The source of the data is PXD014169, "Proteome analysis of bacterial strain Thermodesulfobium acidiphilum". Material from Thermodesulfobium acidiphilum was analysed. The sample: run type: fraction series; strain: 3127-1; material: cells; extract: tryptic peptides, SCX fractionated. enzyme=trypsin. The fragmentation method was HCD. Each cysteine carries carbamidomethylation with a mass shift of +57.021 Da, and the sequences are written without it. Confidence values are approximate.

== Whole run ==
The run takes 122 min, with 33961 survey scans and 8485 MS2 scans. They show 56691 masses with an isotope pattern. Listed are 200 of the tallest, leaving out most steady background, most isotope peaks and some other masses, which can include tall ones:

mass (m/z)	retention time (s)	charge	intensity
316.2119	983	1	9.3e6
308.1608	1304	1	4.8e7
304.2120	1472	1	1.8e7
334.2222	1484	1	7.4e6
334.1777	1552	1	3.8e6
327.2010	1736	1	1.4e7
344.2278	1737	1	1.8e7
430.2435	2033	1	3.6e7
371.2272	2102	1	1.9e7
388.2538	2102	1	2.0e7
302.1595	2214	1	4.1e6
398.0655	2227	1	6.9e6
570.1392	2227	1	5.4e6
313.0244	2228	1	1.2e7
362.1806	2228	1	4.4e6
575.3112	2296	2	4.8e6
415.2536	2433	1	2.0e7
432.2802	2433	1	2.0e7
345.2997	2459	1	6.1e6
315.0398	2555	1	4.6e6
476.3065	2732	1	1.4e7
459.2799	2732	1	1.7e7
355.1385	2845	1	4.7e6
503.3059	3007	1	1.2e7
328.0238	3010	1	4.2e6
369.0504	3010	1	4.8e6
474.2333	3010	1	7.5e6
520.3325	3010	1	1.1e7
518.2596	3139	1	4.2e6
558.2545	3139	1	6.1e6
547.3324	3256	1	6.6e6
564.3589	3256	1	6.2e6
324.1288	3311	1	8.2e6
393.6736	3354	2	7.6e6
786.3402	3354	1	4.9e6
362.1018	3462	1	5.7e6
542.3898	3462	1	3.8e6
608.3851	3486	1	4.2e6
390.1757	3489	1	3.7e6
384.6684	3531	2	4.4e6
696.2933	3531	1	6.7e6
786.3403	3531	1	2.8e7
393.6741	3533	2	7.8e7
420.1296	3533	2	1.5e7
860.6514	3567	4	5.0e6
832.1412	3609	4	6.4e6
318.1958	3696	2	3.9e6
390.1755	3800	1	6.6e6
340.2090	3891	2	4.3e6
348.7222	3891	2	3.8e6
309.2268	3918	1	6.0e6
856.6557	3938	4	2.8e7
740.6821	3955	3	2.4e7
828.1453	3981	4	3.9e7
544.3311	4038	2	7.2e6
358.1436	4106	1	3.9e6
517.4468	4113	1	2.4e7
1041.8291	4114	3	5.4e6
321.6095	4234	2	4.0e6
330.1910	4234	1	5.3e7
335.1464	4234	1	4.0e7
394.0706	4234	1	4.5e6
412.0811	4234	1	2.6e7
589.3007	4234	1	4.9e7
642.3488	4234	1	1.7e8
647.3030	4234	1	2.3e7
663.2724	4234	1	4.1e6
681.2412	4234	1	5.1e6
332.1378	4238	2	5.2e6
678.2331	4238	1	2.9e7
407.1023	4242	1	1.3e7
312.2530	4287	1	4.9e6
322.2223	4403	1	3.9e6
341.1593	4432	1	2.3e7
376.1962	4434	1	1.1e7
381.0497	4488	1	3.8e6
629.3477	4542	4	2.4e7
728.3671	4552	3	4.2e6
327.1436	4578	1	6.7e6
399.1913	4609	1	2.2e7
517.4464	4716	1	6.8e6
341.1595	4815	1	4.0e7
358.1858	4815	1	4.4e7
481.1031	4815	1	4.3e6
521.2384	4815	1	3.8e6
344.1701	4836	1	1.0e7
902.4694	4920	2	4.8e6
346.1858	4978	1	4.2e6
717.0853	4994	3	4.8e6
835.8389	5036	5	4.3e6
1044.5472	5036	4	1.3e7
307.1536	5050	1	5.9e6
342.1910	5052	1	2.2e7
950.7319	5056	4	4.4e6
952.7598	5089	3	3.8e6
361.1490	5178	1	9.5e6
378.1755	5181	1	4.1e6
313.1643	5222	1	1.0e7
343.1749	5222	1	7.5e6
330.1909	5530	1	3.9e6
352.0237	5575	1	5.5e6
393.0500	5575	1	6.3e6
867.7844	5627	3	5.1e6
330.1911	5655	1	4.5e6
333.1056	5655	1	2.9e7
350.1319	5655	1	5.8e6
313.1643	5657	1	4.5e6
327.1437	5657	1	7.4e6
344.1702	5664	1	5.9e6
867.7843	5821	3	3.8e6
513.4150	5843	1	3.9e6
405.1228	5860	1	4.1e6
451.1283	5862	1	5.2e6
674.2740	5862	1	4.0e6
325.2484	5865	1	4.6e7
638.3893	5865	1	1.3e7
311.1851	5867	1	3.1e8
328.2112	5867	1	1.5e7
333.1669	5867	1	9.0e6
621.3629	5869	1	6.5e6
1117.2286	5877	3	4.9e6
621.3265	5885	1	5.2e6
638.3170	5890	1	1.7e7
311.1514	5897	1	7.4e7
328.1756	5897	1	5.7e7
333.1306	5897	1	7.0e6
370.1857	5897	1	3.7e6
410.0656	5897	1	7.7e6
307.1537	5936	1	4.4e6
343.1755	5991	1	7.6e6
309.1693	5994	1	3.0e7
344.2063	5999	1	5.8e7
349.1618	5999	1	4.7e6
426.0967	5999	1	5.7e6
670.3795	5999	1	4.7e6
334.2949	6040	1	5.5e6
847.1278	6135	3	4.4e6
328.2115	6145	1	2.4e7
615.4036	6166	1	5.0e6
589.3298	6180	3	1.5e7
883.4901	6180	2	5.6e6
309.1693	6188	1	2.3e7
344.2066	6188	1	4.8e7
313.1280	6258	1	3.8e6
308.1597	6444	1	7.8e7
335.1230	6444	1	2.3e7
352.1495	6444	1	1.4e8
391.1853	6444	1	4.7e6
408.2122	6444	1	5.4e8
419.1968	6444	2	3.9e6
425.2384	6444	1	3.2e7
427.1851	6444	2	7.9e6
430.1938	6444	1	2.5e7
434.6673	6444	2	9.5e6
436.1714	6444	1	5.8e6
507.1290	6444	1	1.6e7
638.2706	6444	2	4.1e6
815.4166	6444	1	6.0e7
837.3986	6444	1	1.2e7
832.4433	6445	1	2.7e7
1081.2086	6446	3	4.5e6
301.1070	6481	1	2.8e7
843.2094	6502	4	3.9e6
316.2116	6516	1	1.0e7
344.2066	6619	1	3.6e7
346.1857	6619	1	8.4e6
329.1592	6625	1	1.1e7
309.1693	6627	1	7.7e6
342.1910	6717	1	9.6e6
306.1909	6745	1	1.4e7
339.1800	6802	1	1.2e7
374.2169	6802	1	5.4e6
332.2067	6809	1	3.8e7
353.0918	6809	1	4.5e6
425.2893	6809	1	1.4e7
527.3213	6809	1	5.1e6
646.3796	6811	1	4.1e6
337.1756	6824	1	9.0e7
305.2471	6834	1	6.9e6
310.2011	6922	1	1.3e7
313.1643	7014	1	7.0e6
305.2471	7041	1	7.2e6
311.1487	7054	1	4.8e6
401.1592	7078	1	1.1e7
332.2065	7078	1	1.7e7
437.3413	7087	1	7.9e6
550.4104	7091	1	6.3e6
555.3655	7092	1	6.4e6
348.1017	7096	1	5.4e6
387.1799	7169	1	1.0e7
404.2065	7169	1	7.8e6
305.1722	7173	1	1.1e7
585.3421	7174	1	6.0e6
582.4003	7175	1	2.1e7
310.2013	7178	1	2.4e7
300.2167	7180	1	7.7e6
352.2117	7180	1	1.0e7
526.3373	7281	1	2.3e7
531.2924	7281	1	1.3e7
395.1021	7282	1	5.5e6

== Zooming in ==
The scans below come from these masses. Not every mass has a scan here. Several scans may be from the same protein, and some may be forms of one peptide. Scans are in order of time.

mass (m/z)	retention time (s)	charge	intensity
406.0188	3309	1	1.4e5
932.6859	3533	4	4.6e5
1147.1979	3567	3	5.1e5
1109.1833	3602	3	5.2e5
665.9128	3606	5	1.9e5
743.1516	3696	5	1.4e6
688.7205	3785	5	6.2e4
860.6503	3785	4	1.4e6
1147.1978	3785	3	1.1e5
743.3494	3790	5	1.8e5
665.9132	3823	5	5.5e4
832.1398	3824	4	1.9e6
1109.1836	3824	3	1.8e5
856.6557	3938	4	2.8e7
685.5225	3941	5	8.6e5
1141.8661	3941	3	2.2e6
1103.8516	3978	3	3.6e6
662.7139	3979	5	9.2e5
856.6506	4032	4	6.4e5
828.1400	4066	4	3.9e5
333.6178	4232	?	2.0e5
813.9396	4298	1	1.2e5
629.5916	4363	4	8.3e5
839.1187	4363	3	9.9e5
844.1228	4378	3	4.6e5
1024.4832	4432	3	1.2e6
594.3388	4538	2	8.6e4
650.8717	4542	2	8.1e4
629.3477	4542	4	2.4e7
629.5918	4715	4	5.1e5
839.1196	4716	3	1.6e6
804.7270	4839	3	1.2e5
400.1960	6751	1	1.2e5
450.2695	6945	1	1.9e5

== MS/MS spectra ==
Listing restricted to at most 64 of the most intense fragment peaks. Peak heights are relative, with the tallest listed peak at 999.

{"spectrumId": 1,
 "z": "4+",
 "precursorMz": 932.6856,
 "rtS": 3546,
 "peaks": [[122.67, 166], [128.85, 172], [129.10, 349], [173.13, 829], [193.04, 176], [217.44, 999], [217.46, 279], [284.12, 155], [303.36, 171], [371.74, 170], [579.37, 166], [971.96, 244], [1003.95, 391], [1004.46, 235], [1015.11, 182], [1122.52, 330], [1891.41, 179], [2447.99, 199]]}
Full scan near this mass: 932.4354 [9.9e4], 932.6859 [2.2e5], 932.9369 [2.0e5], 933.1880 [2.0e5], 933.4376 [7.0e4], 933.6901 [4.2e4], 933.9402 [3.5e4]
Matches:
* TVPEGSIKPYEGFEADPNMADLDKPGFFTHNM[Oxidation]R selected as M+1 | 45%
* TVPEGSIKPYEGFEADPNMADLDKP[Oxidation]GFFTHNMR selected as M+1 | 5%
The peaks do not settle the modification site.
Peak annotations, taking the likeliest candidate: 173.13: a2, 284.12: int PEG, 971.96: y17-CH4SO 2+, 1003.95: y17 2+, 1015.11: y26 3+, 1122.52: y9

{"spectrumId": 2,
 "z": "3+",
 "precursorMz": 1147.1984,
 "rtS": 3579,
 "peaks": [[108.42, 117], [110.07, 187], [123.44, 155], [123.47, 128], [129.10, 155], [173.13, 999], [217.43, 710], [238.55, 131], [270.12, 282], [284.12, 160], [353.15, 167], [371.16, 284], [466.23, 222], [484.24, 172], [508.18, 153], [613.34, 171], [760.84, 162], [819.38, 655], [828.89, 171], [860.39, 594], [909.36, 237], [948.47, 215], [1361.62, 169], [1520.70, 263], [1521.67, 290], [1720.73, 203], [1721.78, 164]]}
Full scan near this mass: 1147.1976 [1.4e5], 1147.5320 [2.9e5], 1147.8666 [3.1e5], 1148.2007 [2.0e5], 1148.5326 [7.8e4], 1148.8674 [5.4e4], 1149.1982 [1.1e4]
Matches:
* TVPEGSIKPYEGFEADPNM[Oxidation]ADLDKPGFFTHN | 60%
Peak annotations: 110.07: immonium H, 173.13: a2, 270.12: y2, 284.12: int PEG, 353.15: y6-NH3 2+, 371.16: y3, 466.23: b5-H2O, 484.24: b5, 819.38: y7, 860.39: y15 2+

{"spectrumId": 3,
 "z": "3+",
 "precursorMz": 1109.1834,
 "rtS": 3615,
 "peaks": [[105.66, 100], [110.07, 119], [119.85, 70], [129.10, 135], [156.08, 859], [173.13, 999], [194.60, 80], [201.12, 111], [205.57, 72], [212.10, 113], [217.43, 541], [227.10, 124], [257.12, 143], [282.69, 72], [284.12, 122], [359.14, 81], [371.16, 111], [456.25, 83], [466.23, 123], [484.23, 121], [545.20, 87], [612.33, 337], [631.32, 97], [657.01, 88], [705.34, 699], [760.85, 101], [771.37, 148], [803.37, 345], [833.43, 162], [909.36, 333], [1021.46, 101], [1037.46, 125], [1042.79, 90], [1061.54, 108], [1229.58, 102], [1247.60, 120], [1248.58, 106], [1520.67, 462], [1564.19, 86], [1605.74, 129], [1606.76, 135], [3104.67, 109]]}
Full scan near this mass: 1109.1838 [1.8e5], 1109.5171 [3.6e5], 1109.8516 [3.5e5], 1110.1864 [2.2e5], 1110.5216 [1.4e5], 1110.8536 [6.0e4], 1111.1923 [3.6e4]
Matches:
* TVPEGSIKPYEGFEADPNM[Oxidation]ADLDKPGFFTH | 90%
Peak annotations: 110.07: immonium H, 156.08: y1, 173.13: a2, 201.12: b2, 212.10: int PN, 227.10: int PE, 257.12: y2, 284.12: int PEG, 359.14: int PNM[Oxidation], 371.16: int PEGS, 456.25: a5, 466.23: b5-H2O, 484.23: b5, 545.20: int PNM[Oxidation]AD, 612.33: int PEGSIK, 705.34: y6, 771.37: y14-CH4SO 2+, 803.37: y14 2+, 833.43: y7, 1061.54: y9, 1229.58: y11-H2O, 1247.60: y11, 1605.74: y14

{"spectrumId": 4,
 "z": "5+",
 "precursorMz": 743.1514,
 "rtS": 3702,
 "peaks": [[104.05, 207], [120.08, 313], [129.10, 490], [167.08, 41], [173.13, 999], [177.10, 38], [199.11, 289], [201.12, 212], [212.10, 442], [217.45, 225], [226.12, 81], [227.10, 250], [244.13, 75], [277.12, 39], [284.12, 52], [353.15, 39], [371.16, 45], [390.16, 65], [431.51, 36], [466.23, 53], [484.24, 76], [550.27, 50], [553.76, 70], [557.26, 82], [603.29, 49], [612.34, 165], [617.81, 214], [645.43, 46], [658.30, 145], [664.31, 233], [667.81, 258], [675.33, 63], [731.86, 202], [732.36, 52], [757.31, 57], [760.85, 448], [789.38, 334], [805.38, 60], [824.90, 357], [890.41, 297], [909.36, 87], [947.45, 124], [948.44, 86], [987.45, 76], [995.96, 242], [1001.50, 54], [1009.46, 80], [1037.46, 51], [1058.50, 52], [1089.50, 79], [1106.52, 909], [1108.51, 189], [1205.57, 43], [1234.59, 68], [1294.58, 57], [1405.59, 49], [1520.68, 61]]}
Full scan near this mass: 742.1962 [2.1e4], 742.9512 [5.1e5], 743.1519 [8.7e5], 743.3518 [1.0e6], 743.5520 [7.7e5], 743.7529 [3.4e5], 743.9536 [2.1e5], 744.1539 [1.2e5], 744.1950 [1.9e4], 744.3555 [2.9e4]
Matches:
* TVPEGSIKPYEGFEADPNMADLDKPGFFTHNMR selected as M+1 | 90%
Peak annotations: 104.05: immonium M, 120.08: immonium F, 173.13: a2, 199.11: int PE-CO, 201.12: b2, 212.10: int PN, 227.10: int PE, 244.13: int DK, 284.12: int PEG, 371.16: int PEGS, 390.16: int PYE, 466.23: b5-H2O, 484.24: b5, 550.27: y14 3+, 553.76: y9 2+, 557.26: y4, 612.34: int PEGSIK, 617.81: y10 2+, 658.30: y5, 664.31: y17 3+, 675.33: y11 2+, 731.86: y12 2+, 789.38: y13 2+, 805.38: y6, 824.90: y14 2+, 890.41: y15 2+, 947.45: y16 2+, 987.45: y17-NH3 2+, 995.96: y17 2+, 1009.46: y8, 1089.50: y9-NH3, 1106.52: y9, 1294.58: b24-NH3 2+

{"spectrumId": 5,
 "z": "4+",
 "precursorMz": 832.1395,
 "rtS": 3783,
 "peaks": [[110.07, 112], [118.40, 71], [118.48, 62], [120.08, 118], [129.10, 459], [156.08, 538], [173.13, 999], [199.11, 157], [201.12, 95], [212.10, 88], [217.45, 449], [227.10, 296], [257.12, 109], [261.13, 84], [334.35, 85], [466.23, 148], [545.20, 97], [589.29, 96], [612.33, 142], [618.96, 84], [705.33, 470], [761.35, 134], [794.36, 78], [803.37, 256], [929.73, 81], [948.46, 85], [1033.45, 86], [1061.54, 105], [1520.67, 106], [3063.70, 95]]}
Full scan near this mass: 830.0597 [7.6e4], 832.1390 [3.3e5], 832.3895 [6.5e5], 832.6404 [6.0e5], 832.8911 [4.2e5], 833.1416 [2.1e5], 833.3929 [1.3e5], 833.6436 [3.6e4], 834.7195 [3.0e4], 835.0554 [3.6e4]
Same neutral mass as scan 3, at another charge, but 3 min later. The peaks in common include that scan's b2, y1, y2, y6, y9 and y14 2+.
Matches:
* TVPEGSIKPYEGFEADPNM[Oxidation]ADLDKPGFFTH | 60%
Peak annotations: 110.07: immonium H, 120.08: immonium F, 156.08: y1, 173.13: a2, 199.11: int PE-CO, 201.12: b2, 212.10: int PN, 227.10: int PE, 257.12: y2, 466.23: b5-H2O, 545.20: int PNM[Oxidation]AD, 612.33: int PEGSIK, 705.33: y6, 794.36: y14-H2O 2+, 803.37: y14 2+, 948.46: y8, 1061.54: y9

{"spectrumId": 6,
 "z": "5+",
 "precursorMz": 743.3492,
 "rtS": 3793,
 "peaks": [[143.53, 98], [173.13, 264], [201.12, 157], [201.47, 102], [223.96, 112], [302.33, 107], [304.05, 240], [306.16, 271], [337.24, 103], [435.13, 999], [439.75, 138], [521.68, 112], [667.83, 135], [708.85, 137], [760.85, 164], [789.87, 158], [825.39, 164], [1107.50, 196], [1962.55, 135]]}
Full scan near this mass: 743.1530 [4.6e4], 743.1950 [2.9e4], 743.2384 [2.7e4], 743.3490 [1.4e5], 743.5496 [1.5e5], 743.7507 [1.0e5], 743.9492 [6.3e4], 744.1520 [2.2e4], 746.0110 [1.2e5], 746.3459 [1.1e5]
Matches:
* TVPEGSIKPYEGFEADPNMADLDKPGFFTHN[Deamidated]MR selected as M+1 | 60%
Peak annotations: 173.13: a2, 201.12: b2, 306.16: y2, 789.87: y13 2+, 825.39: y14 2+, 1107.50: y9

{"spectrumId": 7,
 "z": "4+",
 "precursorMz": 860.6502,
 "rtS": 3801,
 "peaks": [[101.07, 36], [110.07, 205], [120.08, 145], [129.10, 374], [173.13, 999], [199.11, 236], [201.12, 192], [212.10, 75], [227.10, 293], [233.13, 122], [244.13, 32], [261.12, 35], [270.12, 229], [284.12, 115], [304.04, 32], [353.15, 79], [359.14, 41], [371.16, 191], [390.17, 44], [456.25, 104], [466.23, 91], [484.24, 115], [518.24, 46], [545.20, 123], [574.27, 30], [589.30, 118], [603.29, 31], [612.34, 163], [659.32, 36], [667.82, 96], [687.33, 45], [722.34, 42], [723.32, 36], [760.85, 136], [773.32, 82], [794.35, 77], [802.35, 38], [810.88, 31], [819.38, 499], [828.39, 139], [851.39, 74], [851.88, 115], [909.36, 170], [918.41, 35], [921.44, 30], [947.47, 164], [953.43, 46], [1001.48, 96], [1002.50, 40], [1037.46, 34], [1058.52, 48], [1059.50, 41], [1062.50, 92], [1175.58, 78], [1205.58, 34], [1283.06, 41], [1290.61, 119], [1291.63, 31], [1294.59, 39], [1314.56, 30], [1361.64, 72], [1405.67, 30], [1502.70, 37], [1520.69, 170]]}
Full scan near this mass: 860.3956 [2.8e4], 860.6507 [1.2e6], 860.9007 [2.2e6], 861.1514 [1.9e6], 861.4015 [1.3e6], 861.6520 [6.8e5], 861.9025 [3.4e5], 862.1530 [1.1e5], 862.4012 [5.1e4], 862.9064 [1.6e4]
Against scan 3, the neutral mass is about 114.04 Da heavier. Recurring here: that scan's b2 and b5. Moved by the same mass: scan 3's y1 to 270.12 (y2 here), y6 to 819.38 (y7 here), y7 to 947.47 (y8 here), y9 to 1175.58 (y10 here), y11 to 1361.64 (y12 here).
Matches:
* TVPEGSIKPYEGFEADPNM[Oxidation]ADLDKPGFFTHN | 90%
Peak annotations: 110.07: immonium H, 120.08: immonium F, 173.13: a2, 199.11: int PE-CO, 201.12: b2, 212.10: int PN, 227.10: int PE, 233.13: int PY-CO, 244.13: int DK, 261.12: int PY, 270.12: y2, 284.12: int PEG, 390.17: int PYE, 456.25: a5, 466.23: b5-H2O, 484.24: b5, 518.24: y4, 545.20: int PNM[Oxidation]AD, 612.34: int PEGSIK, 687.33: int PGFFTH, 722.34: y6, 802.35: y7-NH3, 819.38: y7, 851.39: y15-H2O 2+, 851.88: y15-NH3 2+, 947.47: y8, 953.43: y17 2+, 1062.50: y9, 1175.58: y10, 1290.61: y11, 1314.56: y23 2+, 1361.64: y12, 1405.67: b13

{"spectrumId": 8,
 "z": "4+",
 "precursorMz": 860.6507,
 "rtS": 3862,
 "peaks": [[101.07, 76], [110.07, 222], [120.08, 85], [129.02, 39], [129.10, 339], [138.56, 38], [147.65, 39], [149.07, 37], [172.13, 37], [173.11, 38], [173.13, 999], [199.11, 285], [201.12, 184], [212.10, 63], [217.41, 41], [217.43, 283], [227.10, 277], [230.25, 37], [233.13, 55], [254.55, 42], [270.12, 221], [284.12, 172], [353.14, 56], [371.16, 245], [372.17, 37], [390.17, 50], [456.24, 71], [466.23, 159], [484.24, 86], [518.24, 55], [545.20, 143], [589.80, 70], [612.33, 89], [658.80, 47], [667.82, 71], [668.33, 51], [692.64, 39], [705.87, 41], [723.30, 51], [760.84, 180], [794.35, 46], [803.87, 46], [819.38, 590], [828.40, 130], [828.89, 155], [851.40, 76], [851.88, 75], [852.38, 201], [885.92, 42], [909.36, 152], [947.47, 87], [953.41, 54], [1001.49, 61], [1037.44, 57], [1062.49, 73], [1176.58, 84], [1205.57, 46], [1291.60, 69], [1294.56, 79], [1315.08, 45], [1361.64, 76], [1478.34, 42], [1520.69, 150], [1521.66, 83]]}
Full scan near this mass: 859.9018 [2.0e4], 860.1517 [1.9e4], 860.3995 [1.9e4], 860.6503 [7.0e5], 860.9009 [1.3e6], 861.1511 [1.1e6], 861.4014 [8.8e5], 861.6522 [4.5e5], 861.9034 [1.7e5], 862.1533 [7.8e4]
Same precursor as scan 7. The peaks in common include that scan's b5, y2, y4, y7, y8, y9, y12 and y17 2+.
Matches:
* TVPEGSIKPYEGFEADPNM[Oxidation]ADLDKPGFFTHN | 85%
Peak annotations: 110.07: immonium H, 120.08: immonium F, 173.13: a2, 199.11: int PE-CO, 201.12: b2, 212.10: int PN, 227.10: int PE, 270.12: y2, 284.12: int PEG, 353.14: y6-NH3 2+, 371.16: y3, 456.24: a5, 466.23: b5-H2O, 484.24: b5, 518.24: y4, 545.20: int PNM[Oxidation]AD, 612.33: int PEGSIK, 723.30: int PYEGFE, 819.38: y7, 851.88: y15-NH3 2+, 852.38: b16-NH3 2+, 947.47: y8, 953.41: y17 2+, 1062.49: y9, 1361.64: y12

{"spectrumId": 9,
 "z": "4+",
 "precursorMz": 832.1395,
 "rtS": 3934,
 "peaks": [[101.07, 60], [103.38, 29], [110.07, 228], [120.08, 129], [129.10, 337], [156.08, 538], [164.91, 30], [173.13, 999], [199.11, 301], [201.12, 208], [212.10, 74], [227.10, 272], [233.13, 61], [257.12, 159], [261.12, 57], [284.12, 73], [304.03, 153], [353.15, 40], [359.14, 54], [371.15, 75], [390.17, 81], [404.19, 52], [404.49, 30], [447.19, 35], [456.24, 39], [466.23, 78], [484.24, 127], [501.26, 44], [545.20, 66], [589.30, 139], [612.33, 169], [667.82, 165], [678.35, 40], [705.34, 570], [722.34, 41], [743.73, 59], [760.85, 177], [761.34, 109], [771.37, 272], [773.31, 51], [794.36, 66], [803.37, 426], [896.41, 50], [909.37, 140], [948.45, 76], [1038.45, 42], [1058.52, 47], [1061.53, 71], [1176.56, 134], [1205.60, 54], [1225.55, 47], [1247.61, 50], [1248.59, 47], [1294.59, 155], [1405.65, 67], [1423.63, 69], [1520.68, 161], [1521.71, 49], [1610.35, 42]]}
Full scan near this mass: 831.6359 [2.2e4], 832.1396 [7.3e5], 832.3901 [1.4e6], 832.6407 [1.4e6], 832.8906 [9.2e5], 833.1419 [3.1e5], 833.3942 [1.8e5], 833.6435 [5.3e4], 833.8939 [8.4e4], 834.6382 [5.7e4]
The same neutral mass as scan 3, in a different charge state, but 5 min later. Shared peaks include scan 3's b2, b5, y1, y2, y6, y9, y11 and y14 2+.
Matches:
* TVPEGSIKPYEGFEADPNM[Oxidation]ADLDKPGFFTH | 90%
Peak annotations: 110.07: immonium H, 120.08: immonium F, 156.08: y1, 173.13: a2, 199.11: int PE-CO, 201.12: b2, 212.10: int PN, 227.10: int PE, 233.13: int PY-CO, 257.12: y2, 261.12: int PY, 284.12: int PEG, 359.14: int PNM[Oxidation], 371.15: int PEGS, 390.17: int PYE, 404.19: y3, 447.19: int PYEG, 456.24: a5, 466.23: b5-H2O, 484.24: b5, 545.20: int PNM[Oxidation]AD, 612.33: int PEGSIK, 705.34: y6, 771.37: y14-CH4SO 2+, 794.36: y14-H2O 2+, 803.37: y14 2+, 896.41: y16 2+, 948.45: y8, 1061.53: y9, 1176.56: y10, 1247.61: y11

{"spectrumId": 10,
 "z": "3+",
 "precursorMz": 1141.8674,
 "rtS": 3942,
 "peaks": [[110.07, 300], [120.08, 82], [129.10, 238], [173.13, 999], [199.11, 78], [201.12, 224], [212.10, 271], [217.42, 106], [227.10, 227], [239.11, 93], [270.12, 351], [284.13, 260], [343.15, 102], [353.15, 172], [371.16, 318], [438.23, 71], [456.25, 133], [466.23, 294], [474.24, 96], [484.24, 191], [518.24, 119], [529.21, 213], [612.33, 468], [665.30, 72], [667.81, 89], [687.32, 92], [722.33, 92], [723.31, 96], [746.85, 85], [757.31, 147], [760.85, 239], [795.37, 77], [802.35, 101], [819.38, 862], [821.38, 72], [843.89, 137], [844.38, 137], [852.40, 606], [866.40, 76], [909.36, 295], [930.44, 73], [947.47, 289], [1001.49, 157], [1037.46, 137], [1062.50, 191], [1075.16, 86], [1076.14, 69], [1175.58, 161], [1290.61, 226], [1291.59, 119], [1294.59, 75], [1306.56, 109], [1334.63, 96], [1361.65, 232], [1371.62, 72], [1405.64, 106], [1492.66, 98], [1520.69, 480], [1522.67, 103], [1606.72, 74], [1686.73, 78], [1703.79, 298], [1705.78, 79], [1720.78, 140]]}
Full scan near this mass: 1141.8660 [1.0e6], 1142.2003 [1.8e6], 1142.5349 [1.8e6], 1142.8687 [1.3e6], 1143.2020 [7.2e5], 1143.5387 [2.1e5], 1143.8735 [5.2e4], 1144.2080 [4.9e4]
Compared with scan 7, the neutral mass is about 15.99 Da lighter. Recurring here: that scan's y4, y6, y7, y8, y9, y10, y11 and y12. Shifted by that mass, divided by the ion's charge: scan 7's y23 2+ to 1306.56.
Matches:
* TVPEGSIKPYEGFEADPNMADLDKPGFFTHN | 99%
Peak annotations: 110.07: immonium H, 120.08: immonium F, 173.13: a2, 199.11: int PE-CO, 201.12: b2, 212.10: int PN, 227.10: int PE, 239.11: int TH, 270.12: y2, 284.13: int PEG, 343.15: int PNM, 456.25: a5, 466.23: b5-H2O, 474.24: y8 2+, 484.24: b5, 518.24: y4, 529.21: int PNMAD, 612.33: int PEGSIK, 665.30: y5, 687.32: int PGFFTH, 722.33: y6, 746.85: y13 2+, 802.35: y7-NH3, 819.38: y7, 852.40: y15 2+, 930.44: y8-NH3, 947.47: y8, 1062.50: y9, 1075.16: y29 3+, 1175.58: y10, 1290.61: y11, 1294.59: b24-NH3 2+, 1306.56: y23 2+, 1361.65: y12, 1606.72: y14, 1703.79: y15

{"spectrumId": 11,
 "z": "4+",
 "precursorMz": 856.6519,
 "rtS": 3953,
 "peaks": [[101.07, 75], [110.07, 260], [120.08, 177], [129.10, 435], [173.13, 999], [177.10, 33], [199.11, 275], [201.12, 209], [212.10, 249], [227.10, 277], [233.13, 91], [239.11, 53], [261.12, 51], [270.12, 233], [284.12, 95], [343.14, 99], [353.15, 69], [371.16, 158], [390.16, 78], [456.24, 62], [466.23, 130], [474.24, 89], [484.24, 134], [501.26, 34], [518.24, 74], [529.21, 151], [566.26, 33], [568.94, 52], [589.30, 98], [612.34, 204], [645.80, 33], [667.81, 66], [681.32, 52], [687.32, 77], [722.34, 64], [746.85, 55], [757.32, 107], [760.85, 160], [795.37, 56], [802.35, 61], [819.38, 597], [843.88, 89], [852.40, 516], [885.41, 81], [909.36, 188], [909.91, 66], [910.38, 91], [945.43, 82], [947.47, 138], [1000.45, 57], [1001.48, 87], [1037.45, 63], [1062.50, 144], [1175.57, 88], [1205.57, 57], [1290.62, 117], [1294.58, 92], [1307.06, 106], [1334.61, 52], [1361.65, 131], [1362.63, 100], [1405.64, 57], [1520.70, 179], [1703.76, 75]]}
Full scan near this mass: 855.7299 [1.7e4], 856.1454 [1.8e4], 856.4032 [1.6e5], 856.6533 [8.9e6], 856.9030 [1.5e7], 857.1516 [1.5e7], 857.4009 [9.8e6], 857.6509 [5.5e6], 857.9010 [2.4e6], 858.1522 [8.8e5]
The same neutral mass as scan 10, in a different charge state and at about the same time. Shared peaks include scan 10's y8 2+, y9, y10, y11, y12, y13 2+, y15 and y15 2+.
Matches:
* TVPEGSIKPYEGFEADPNMADLDKPGFFTHN | 99%
Peak annotations: 110.07: immonium H, 120.08: immonium F, 173.13: a2, 199.11: int PE-CO, 201.12: b2, 212.10: int PN, 227.10: int PE, 233.13: int PY-CO, 239.11: int TH, 261.12: int PY, 270.12: y2, 284.12: int PEG, 343.14: int PNM, 390.16: int PYE, 456.24: a5, 466.23: b5-H2O, 474.24: y8 2+, 484.24: b5, 518.24: y4, 529.21: int PNMAD, 612.34: int PEGSIK, 645.80: y11 2+, 681.32: y12 2+, 687.32: int PGFFTH, 722.34: y6, 746.85: y13 2+, 795.37: y14-NH3 2+, 802.35: y7-NH3, 819.38: y7, 843.88: y15-NH3 2+, 852.40: y15 2+, 909.91: y16 2+, 945.43: y17 2+, 947.47: y8, 1062.50: y9, 1175.57: y10, 1290.62: y11, 1294.58: b24-NH3 2+, 1361.65: y12, 1703.76: y15

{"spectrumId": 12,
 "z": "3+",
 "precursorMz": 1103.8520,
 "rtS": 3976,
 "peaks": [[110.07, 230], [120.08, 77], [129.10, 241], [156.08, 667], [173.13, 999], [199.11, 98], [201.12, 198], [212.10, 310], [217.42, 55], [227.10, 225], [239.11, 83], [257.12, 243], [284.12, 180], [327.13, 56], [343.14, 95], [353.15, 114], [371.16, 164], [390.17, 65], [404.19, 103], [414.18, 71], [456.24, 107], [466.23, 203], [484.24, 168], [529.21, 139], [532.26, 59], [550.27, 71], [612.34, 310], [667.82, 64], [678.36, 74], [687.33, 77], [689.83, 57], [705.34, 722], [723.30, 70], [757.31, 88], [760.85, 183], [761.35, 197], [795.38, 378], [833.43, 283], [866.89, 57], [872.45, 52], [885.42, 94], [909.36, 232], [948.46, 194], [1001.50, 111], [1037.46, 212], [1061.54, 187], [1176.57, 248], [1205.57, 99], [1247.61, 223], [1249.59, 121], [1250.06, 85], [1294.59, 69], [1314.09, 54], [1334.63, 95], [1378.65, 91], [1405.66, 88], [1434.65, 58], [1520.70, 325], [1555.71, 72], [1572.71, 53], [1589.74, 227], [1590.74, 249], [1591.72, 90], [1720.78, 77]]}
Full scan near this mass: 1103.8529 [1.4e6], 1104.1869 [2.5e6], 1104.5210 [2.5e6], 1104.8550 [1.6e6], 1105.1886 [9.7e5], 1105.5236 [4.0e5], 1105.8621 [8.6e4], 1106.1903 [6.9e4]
Against scan 3, the neutral mass is about 15.99 Da lighter. Shared peaks include that scan's b2, b5, y1, y2, y6, y7, y9 and y11. Moved by the same mass, divided by the ion's charge: that scan's y14 to 1589.74, y14 2+ to 795.38.
Matches:
* TVPEGSIKPYEGFEADPNMADLDKPGFFTH | 90%
Peak annotations: 110.07: immonium H, 120.08: immonium F, 156.08: y1, 173.13: a2, 199.11: int PE-CO, 201.12: b2, 212.10: int PN, 227.10: int PE, 239.11: y2-H2O, 257.12: y2, 284.12: int PEG, 327.13: int DPN, 343.14: int PNM, 371.16: int PEGS, 390.17: int PYE, 404.19: y3, 414.18: int PNMA, 456.24: a5, 466.23: b5-H2O, 484.24: b5, 529.21: int PNMAD, 550.27: int PGFFT, 612.34: int PEGSIK, 687.33: y6-H2O, 689.83: y12 2+, 705.34: y6, 723.30: int PYEGFE, 795.38: y14 2+, 833.43: y7, 948.46: y8, 1061.54: y9, 1176.57: y10, 1247.61: y11, 1294.59: b24-NH3 2+, 1378.65: y12, 1572.71: y14-NH3, 1589.74: y14, 1590.74: y14 13C

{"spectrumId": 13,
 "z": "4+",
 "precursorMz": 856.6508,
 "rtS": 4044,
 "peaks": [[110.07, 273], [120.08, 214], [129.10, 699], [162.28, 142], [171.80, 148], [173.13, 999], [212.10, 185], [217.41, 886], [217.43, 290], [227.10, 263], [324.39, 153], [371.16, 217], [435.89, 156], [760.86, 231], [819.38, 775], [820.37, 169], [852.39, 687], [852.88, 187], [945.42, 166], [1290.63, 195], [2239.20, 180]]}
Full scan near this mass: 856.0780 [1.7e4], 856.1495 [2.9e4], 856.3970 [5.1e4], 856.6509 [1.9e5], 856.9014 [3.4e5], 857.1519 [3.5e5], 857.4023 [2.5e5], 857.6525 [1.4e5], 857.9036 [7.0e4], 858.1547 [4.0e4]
The same precursor as scan 11, but 2 min later. Recurring here: that scan's y7, y11, y15 2+ and y17 2+.
Matches:
* TVPEGSIKPYEGFEADPNMADLDKPGFFTHN | 60%
Peak annotations: 110.07: immonium H, 120.08: immonium F, 173.13: a2, 212.10: int PN, 227.10: int PE, 371.16: y3, 819.38: y7, 852.39: y15 2+, 945.42: y17 2+, 1290.63: y11

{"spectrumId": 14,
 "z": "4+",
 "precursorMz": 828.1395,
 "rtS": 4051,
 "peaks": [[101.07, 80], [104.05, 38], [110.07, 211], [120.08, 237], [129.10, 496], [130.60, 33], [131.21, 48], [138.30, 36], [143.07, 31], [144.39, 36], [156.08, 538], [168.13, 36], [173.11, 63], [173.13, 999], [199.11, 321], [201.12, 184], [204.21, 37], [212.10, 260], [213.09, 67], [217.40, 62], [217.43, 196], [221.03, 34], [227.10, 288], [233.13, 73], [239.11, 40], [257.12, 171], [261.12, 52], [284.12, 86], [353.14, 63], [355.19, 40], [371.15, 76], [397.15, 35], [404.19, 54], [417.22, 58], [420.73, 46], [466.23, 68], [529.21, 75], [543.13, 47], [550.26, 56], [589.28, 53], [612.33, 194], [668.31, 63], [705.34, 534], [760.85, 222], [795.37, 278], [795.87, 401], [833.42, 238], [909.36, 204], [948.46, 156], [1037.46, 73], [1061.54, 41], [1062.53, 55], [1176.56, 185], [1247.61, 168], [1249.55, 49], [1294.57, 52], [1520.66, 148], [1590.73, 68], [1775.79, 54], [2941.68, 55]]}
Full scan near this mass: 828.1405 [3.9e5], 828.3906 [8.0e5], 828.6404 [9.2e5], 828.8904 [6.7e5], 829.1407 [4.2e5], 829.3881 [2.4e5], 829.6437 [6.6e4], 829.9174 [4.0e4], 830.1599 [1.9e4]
The same neutral mass as scan 12, in a different charge state. The peaks in common include scan 12's y3, y6, y7, y8, y9, y10, y11 and y14 2+.
Matches:
* TVPEGSIKPYEGFEADPNMADLDKPGFFTH | 90%
Peak annotations: 104.05: immonium M, 110.07: immonium H, 120.08: immonium F, 156.08: y1, 173.13: a2, 199.11: int PE-CO, 201.12: b2, 212.10: int PN, 213.09: int DP, 227.10: int PE, 233.13: int PY-CO, 239.11: y2-H2O, 257.12: y2, 261.12: int PY, 284.12: int PEG, 371.15: int PEGS, 404.19: y3, 417.22: y7 2+, 466.23: b5-H2O, 529.21: int PNMAD, 550.26: int PGFFT, 612.33: int PEGSIK, 705.34: y6, 795.37: y14 2+, 795.87: y14 2+ 13C, 833.42: y7, 948.46: y8, 1061.54: y9, 1176.56: y10, 1247.61: y11, 1249.55: y22 2+, 1775.79: y16

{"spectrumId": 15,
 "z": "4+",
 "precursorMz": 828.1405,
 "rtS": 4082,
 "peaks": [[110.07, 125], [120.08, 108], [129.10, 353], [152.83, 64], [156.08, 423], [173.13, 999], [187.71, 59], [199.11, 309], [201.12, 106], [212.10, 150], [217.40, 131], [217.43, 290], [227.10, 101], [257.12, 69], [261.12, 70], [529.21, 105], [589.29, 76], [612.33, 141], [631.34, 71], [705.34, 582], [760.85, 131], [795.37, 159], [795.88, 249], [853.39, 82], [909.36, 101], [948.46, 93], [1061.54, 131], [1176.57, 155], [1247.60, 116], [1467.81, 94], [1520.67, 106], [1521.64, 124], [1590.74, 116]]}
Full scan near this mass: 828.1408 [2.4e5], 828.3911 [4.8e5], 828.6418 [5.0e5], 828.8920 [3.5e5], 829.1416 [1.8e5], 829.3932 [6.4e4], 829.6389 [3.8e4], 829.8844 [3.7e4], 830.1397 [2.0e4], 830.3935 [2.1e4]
The same neutral mass as scan 12, in a different charge state, but 2 min later. The peaks in common include that scan's y1, y2, y6, y8, y9, y10, y11 and y14 2+.
Matches:
* TVPEGSIKPYEGFEADPNMADLDKPGFFTH | 90%
Peak annotations: 110.07: immonium H, 120.08: immonium F, 156.08: y1, 173.13: a2, 199.11: int PE-CO, 201.12: b2, 212.10: int PN, 227.10: int PE, 257.12: y2, 261.12: int PY, 529.21: int PNMAD, 612.33: int PEGSIK, 705.34: y6, 795.37: y14 2+, 795.88: y14 2+ 13C, 948.46: y8, 1061.54: y9, 1176.57: y10, 1247.60: y11

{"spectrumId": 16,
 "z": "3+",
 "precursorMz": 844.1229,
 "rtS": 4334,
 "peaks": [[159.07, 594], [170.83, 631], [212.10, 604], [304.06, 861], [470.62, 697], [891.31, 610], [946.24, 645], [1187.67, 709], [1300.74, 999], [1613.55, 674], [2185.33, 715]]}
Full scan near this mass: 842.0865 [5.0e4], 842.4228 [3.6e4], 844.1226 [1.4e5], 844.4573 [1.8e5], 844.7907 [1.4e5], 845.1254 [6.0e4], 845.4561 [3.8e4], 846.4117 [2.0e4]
Matches:
* SAVQNAASIAGM[Oxidation]ILTTNTLVADKPK | 60%
Peak annotations: 159.07: b2, 1187.67: y11, 1300.74: y12

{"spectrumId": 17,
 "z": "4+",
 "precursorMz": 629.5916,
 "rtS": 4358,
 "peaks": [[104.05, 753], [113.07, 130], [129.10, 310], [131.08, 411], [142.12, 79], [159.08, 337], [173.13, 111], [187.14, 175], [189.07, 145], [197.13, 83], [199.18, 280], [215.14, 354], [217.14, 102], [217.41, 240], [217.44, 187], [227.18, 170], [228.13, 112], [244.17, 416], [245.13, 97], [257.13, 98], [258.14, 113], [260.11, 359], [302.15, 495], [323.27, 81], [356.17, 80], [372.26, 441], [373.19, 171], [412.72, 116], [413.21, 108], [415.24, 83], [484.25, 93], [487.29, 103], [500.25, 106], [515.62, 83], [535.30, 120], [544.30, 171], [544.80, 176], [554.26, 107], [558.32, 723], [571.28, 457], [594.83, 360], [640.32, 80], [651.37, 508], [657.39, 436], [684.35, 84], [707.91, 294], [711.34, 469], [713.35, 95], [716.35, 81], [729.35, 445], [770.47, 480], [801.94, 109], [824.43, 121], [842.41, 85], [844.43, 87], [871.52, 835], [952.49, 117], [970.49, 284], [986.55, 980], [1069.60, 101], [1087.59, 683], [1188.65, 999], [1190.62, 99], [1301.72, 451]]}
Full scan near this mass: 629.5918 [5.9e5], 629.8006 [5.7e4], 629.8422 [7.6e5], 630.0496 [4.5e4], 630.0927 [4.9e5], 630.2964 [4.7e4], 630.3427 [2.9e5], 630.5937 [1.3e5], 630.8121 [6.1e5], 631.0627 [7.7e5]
Matches:
* SAVQNAASIAGMILTTN[Deamidated]TLVADKPK | 99%
Peak annotations: 104.05: immonium M, 129.10: y1-H2O, 131.08: a2, 159.08: b2, 187.14: int LT-CO, 189.07: int GM, 197.13: int LT-H2O, 199.18: int IL-CO, 215.14: int LT, 217.14: int MI-CO, 227.18: int IL, 228.13: int VQ, 244.17: y2, 245.13: int MI, 258.14: b3, 260.11: int AGM, 302.15: int GMI, 372.26: y3, 373.19: int IAGM, 413.21: int AVQN, 487.29: y4, 500.25: b5, 535.30: y10-H2O 2+, 544.30: y10 2+, 544.80: y10 2+ 13C, 554.26: b6-NH3, 558.32: y5, 571.28: b6, 594.83: y11 2+, 651.37: y12 2+, 657.39: y6, 707.91: y13 2+, 711.34: b8-H2O, 729.35: b8, 770.47: y7, 801.94: y15 2+, 824.43: b9-H2O, 871.52: y8, 952.49: b11-H2O, 970.49: b11, 986.55: y9, 1069.60: y10-H2O, 1087.59: y10, 1188.65: y11, 1301.72: y12

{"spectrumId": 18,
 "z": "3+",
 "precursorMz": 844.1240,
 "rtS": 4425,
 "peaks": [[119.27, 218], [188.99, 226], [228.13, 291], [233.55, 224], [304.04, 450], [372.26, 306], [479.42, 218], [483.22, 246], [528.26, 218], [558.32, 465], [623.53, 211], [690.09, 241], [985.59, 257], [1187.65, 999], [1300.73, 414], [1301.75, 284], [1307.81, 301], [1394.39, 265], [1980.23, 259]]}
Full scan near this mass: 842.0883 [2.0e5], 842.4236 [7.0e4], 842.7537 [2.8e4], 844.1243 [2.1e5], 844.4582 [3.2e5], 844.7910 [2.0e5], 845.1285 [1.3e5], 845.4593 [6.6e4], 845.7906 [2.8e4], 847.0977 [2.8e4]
Matches:
* SAVQNAASIAGM[Oxidation]ILTTNTLVADKPK | 60%
Peak annotations: 372.26: y3, 483.22: b5-NH3, 558.32: y5, 1187.65: y11, 1300.73: y12

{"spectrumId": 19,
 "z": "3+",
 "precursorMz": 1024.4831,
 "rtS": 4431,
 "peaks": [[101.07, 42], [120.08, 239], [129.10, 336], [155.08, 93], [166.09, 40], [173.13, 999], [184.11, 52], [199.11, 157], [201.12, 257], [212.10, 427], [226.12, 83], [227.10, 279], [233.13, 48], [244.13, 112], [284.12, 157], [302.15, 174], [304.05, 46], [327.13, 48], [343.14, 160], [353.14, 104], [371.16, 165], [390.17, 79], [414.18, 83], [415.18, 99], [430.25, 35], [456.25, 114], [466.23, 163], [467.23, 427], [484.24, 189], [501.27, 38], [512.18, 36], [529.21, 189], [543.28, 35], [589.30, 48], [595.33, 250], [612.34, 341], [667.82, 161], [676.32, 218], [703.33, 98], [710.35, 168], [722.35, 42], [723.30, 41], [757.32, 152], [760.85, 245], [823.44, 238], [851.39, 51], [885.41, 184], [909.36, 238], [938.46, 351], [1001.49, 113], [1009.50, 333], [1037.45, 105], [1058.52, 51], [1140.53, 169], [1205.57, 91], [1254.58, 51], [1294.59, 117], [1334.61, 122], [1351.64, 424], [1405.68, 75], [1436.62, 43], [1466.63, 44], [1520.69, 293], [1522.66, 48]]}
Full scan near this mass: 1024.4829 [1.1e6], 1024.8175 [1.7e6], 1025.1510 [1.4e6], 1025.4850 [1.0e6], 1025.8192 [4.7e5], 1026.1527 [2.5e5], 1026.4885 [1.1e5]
Against scan 14, the neutral mass is about 238.10 Da lighter. The peaks in common include that scan's b2. Shifted by that mass: that scan's y3 to 166.09 (y1 here), y6 to 467.23 (y4 here), y7 to 595.33 (y5 here), y8 to 710.35 (y6 here), y9 to 823.44 (y7 here).
Matches:
* TVPEGSIKPYEGFEADPNMADLDKPGFF | 99%
Peak annotations: 120.08: immonium F, 155.08: int PG, 166.09: y1, 173.13: a2, 184.11: int PN-CO, 199.11: int PE-CO, 201.12: b2, 212.10: int PN, 227.10: int PE, 244.13: int DK, 284.12: int PEG, 302.15: int PGF, 327.13: int DPN, 343.14: int PNM, 371.16: int PEGS, 390.17: int PYE, 414.18: int PNMA, 415.18: int ADLD, 430.25: int KPGF, 456.25: a5, 466.23: b5-H2O, 467.23: y4, 484.24: b5, 529.21: int PNMAD, 595.33: y5, 612.34: int PEGSIK, 667.82: y12-NH3 2+, 676.32: y12 2+, 710.35: y6, 723.30: int PYEGFE, 760.85: y14-NH3 2+, 823.44: y7, 938.46: y8, 1009.50: y9, 1140.53: y10, 1254.58: y11, 1294.59: y23 2+, 1334.61: y12-NH3, 1351.64: y12, 1405.68: b13, 1520.69: y14-NH3

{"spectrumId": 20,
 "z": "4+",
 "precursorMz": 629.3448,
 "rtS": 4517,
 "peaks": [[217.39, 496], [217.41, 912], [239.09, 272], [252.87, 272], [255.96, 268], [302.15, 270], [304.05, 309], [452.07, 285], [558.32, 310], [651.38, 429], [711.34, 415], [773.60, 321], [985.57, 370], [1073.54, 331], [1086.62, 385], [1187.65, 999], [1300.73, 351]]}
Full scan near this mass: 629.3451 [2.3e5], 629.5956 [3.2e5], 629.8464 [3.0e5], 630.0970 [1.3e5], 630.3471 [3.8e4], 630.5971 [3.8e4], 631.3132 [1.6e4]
Against scan 17, this peptide measures about 0.99 Da lighter. The peaks in common include that scan's y5. Shifted by that mass: scan 17's y9 to 985.57, y10 to 1086.62, y11 to 1187.65, y12 to 1300.73.
Matches:
* SAVQNAASIAGMILTTNTLVADKPK | 60%
Peak annotations: 302.15: int GMI, 558.32: y5, 711.34: b8-H2O, 985.57: y9, 1086.62: y10, 1187.65: y11, 1300.73: y12

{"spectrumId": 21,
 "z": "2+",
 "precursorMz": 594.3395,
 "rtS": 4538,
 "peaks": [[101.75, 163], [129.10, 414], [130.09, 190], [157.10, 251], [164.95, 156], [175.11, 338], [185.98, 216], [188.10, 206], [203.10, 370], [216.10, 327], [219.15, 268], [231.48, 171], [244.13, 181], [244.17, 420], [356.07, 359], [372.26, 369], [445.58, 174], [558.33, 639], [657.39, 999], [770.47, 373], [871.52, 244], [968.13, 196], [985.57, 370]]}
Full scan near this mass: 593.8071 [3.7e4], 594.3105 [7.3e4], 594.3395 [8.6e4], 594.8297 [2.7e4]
Against scan 17, this peptide measures about 1327.67 Da lighter. Recurring here: scan 17's y2, y3, y5, y6, y7 and y8.
Matches:
* TTNTLVADKPK | 90%
Peak annotations: 129.10: y1-H2O, 130.09: y1-NH3, 175.11: a2, 188.10: int TN-CO, 203.10: b2, 216.10: int TN, 244.13: int DK, 244.17: y2, 372.26: y3, 558.33: y5, 657.39: y6, 770.47: y7, 871.52: y8, 985.57: y9

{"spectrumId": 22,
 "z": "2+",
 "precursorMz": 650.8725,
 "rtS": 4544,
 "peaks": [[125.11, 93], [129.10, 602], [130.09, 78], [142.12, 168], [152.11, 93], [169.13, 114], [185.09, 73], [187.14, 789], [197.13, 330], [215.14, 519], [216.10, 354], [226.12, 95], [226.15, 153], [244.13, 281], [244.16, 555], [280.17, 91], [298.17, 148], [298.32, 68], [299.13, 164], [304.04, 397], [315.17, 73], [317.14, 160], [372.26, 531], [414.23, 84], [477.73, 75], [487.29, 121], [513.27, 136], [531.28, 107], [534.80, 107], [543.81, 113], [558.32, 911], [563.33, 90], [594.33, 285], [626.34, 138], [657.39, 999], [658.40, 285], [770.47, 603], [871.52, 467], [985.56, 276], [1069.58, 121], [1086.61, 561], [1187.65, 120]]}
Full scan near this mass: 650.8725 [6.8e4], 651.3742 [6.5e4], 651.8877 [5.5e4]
Compared with scan 21, the neutral mass is about 113.07 Da heavier. Recurring here: scan 21's y2, y3, y5, y6, y7, y8 and y9.
Matches:
* LTTNTLVADKPK | 90%
Peak annotations: 129.10: y1-H2O, 130.09: y1-NH3, 187.14: a2, 197.13: b2-H2O, 215.14: b2, 216.10: int TN, 226.15: y2-H2O, 244.13: int DK, 244.16: y2, 298.17: b3-H2O, 299.13: int TTN-H2O, 315.17: int ADK, 317.14: int TTN, 372.26: y3, 414.23: int VADK, 487.29: y4, 513.27: b5-H2O, 531.28: b5, 534.80: y10-H2O 2+, 543.81: y10 2+, 558.32: y5, 594.33: y11 2+, 626.34: b6-H2O, 657.39: y6, 770.47: y7, 871.52: y8, 985.56: y9, 1069.58: y10-NH3, 1086.61: y10, 1187.65: y11

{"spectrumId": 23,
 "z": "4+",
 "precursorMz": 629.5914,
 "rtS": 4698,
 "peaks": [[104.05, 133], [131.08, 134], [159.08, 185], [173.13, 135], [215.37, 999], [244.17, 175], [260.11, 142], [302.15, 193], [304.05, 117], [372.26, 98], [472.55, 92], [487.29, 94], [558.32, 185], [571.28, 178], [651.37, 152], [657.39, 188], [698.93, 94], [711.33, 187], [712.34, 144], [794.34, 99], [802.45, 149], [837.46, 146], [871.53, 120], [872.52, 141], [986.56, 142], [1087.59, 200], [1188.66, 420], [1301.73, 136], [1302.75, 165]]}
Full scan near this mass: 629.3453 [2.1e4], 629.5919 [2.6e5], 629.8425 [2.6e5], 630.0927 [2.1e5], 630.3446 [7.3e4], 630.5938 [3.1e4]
The same precursor as scan 17, but 6 min later. Shared peaks include that scan's y5, y6, y8, y9, y10, y11, y12 and y12 2+.
Matches:
* SAVQNAASIAGMILTTN[Deamidated]TLVADKPK | 98%
Peak annotations: 104.05: immonium M, 131.08: a2, 159.08: b2, 244.17: y2, 260.11: int AGM, 302.15: int GMI, 372.26: y3, 487.29: y4, 558.32: y5, 571.28: b6, 651.37: y12 2+, 657.39: y6, 711.33: b8-H2O, 837.46: y16 2+, 871.53: y8, 986.56: y9, 1087.59: y10, 1188.66: y11, 1301.73: y12

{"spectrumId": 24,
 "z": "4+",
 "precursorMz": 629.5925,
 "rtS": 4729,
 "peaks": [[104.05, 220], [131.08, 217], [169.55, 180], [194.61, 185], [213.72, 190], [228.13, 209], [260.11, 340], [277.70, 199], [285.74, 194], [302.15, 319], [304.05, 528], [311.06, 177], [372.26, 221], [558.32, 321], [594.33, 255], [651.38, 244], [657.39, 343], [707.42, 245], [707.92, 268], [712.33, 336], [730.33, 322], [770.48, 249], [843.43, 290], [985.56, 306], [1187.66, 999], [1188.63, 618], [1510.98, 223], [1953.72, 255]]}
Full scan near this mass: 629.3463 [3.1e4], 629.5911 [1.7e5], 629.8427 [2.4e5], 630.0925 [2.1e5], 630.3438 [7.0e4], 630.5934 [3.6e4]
Same precursor as scan 17, but 6 min later. A modification may sit on another residue here, which would move the fragments between the two sites. Shared peaks include scan 17's y3, y5, y6 and y7.
Matches:
* SAVQN[Deamidated]AASIAGMILTTNTLVADKPK | 70%
* SAVQ[Deamidated]NAASIAGMILTTNTLVADKPK | 15%
Peak annotations, taking the likeliest candidate: 104.05: immonium M, 131.08: a2, 228.13: int VQ, 260.11: int AGM, 302.15: int GMI, 372.26: y3, 558.32: y5, 594.33: y11 2+, 657.39: y6, 707.42: y13 2+, 707.92: y13 2+ 13C, 712.33: b8-H2O, 730.33: b8, 770.48: y7, 843.43: b9, 985.56: y9, 1187.66: y11

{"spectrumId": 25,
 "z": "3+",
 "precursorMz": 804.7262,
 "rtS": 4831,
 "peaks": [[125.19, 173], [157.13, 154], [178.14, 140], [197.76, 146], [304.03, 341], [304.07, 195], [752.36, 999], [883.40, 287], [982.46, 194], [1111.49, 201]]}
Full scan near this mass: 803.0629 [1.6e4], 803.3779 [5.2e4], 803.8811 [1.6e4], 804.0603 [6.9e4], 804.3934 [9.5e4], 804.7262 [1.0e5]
Matches:
* NVVQSIAEVEMVEVMPYESTR selected as M+2 | 60%
Peak annotations: 752.36: y6, 883.40: y7, 982.46: y8, 1111.49: y9

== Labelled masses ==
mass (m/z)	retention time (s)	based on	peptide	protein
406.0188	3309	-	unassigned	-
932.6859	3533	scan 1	TVPEGSIKPYEGFEADPNMADLDKPGFFTHNM[Oxidation]R selected as M+1 (only a guess)	Dissimilatory adenylylsulfate reductase beta subunit (A0A2R4W267), if the peptide is right
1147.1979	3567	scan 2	TVPEGSIKPYEGFEADPNM[Oxidation]ADLDKPGFFTHN (uncertain)	Dissimilatory adenylylsulfate reductase beta subunit (A0A2R4W267), if the peptide is right
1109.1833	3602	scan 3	TVPEGSIKPYEGFEADPNM[Oxidation]ADLDKPGFFTH	Dissimilatory adenylylsulfate reductase beta subunit (A0A2R4W267)
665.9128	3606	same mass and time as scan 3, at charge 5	TVPEGSIKPYEGFEADPNM[Oxidation]ADLDKPGFFTH	Dissimilatory adenylylsulfate reductase beta subunit (A0A2R4W267)
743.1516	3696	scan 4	TVPEGSIKPYEGFEADPNMADLDKPGFFTHNMR selected as M+1	Dissimilatory adenylylsulfate reductase beta subunit (A0A2R4W267)
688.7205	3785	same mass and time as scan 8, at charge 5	TVPEGSIKPYEGFEADPNM[Oxidation]ADLDKPGFFTHN	Dissimilatory adenylylsulfate reductase beta subunit (A0A2R4W267)
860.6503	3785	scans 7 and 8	TVPEGSIKPYEGFEADPNM[Oxidation]ADLDKPGFFTHN	Dissimilatory adenylylsulfate reductase beta subunit (A0A2R4W267)
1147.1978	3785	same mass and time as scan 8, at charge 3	TVPEGSIKPYEGFEADPNM[Oxidation]ADLDKPGFFTHN	Dissimilatory adenylylsulfate reductase beta subunit (A0A2R4W267)
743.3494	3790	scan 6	TVPEGSIKPYEGFEADPNMADLDKPGFFTHN[Deamidated]MR selected as M+1 (uncertain)	Dissimilatory adenylylsulfate reductase beta subunit (A0A2R4W267), if the peptide is right
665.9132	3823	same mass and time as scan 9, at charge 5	TVPEGSIKPYEGFEADPNM[Oxidation]ADLDKPGFFTH	Dissimilatory adenylylsulfate reductase beta subunit (A0A2R4W267)
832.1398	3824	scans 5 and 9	TVPEGSIKPYEGFEADPNM[Oxidation]ADLDKPGFFTH	Dissimilatory adenylylsulfate reductase beta subunit (A0A2R4W267)
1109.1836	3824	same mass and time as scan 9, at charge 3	TVPEGSIKPYEGFEADPNM[Oxidation]ADLDKPGFFTH	Dissimilatory adenylylsulfate reductase beta subunit (A0A2R4W267)
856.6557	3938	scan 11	TVPEGSIKPYEGFEADPNMADLDKPGFFTHN	Dissimilatory adenylylsulfate reductase beta subunit (A0A2R4W267)
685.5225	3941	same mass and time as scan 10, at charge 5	TVPEGSIKPYEGFEADPNMADLDKPGFFTHN	Dissimilatory adenylylsulfate reductase beta subunit (A0A2R4W267)
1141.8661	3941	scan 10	TVPEGSIKPYEGFEADPNMADLDKPGFFTHN	Dissimilatory adenylylsulfate reductase beta subunit (A0A2R4W267)
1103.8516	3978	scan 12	TVPEGSIKPYEGFEADPNMADLDKPGFFTH	Dissimilatory adenylylsulfate reductase beta subunit (A0A2R4W267)
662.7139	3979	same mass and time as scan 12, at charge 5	TVPEGSIKPYEGFEADPNMADLDKPGFFTH	Dissimilatory adenylylsulfate reductase beta subunit (A0A2R4W267)
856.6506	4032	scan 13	TVPEGSIKPYEGFEADPNMADLDKPGFFTHN (uncertain)	Dissimilatory adenylylsulfate reductase beta subunit (A0A2R4W267), if the peptide is right
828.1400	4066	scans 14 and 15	TVPEGSIKPYEGFEADPNMADLDKPGFFTH	Dissimilatory adenylylsulfate reductase beta subunit (A0A2R4W267)
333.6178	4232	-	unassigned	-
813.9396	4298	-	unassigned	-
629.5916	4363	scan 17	SAVQNAASIAGMILTTN[Deamidated]TLVADKPK	groEL
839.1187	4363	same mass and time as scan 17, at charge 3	SAVQNAASIAGMILTTN[Deamidated]TLVADKPK	groEL
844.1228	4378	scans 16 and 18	SAVQNAASIAGM[Oxidation]ILTTNTLVADKPK (uncertain)	groEL, if the peptide is right
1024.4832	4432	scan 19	TVPEGSIKPYEGFEADPNMADLDKPGFF	Dissimilatory adenylylsulfate reductase beta subunit (A0A2R4W267)
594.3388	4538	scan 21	TTNTLVADKPK	groEL
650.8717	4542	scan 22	LTTNTLVADKPK	groEL
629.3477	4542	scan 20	SAVQNAASIAGMILTTNTLVADKPK (uncertain)	groEL, if the peptide is right
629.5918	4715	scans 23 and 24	SAVQNAASIAGMILTTN[Deamidated]TLVADKPK	groEL
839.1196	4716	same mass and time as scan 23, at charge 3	SAVQNAASIAGMILTTN[Deamidated]TLVADKPK	groEL
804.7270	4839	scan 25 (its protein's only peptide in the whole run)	NVVQSIAEVEMVEVMPYESTR selected as M+2 (uncertain)	Chemotaxis protein CheA (A0A2R4VY20), if the peptide is right (rests on one peptide)
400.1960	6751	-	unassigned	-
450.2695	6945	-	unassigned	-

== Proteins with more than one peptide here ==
- Scans 3, 4, 7, 8, 9, 10, 11, 12, 14, 15 and 19: 4 peptides of Dissimilatory adenylylsulfate reductase beta subunit (TDSAC_1571, A0A2R4W267). These scans cover residues 106-138 of its 145 residues. Scans 1, 2, 5, 6 and 13 may belong here too.
- Scans 17, 21, 22, 23 and 24: 3 peptides of Chaperonin GroEL (groEL, A0A2R4VY94). These scans cover residues 500-524 of its 544 residues. Scans 16, 18 and 20 may belong here too.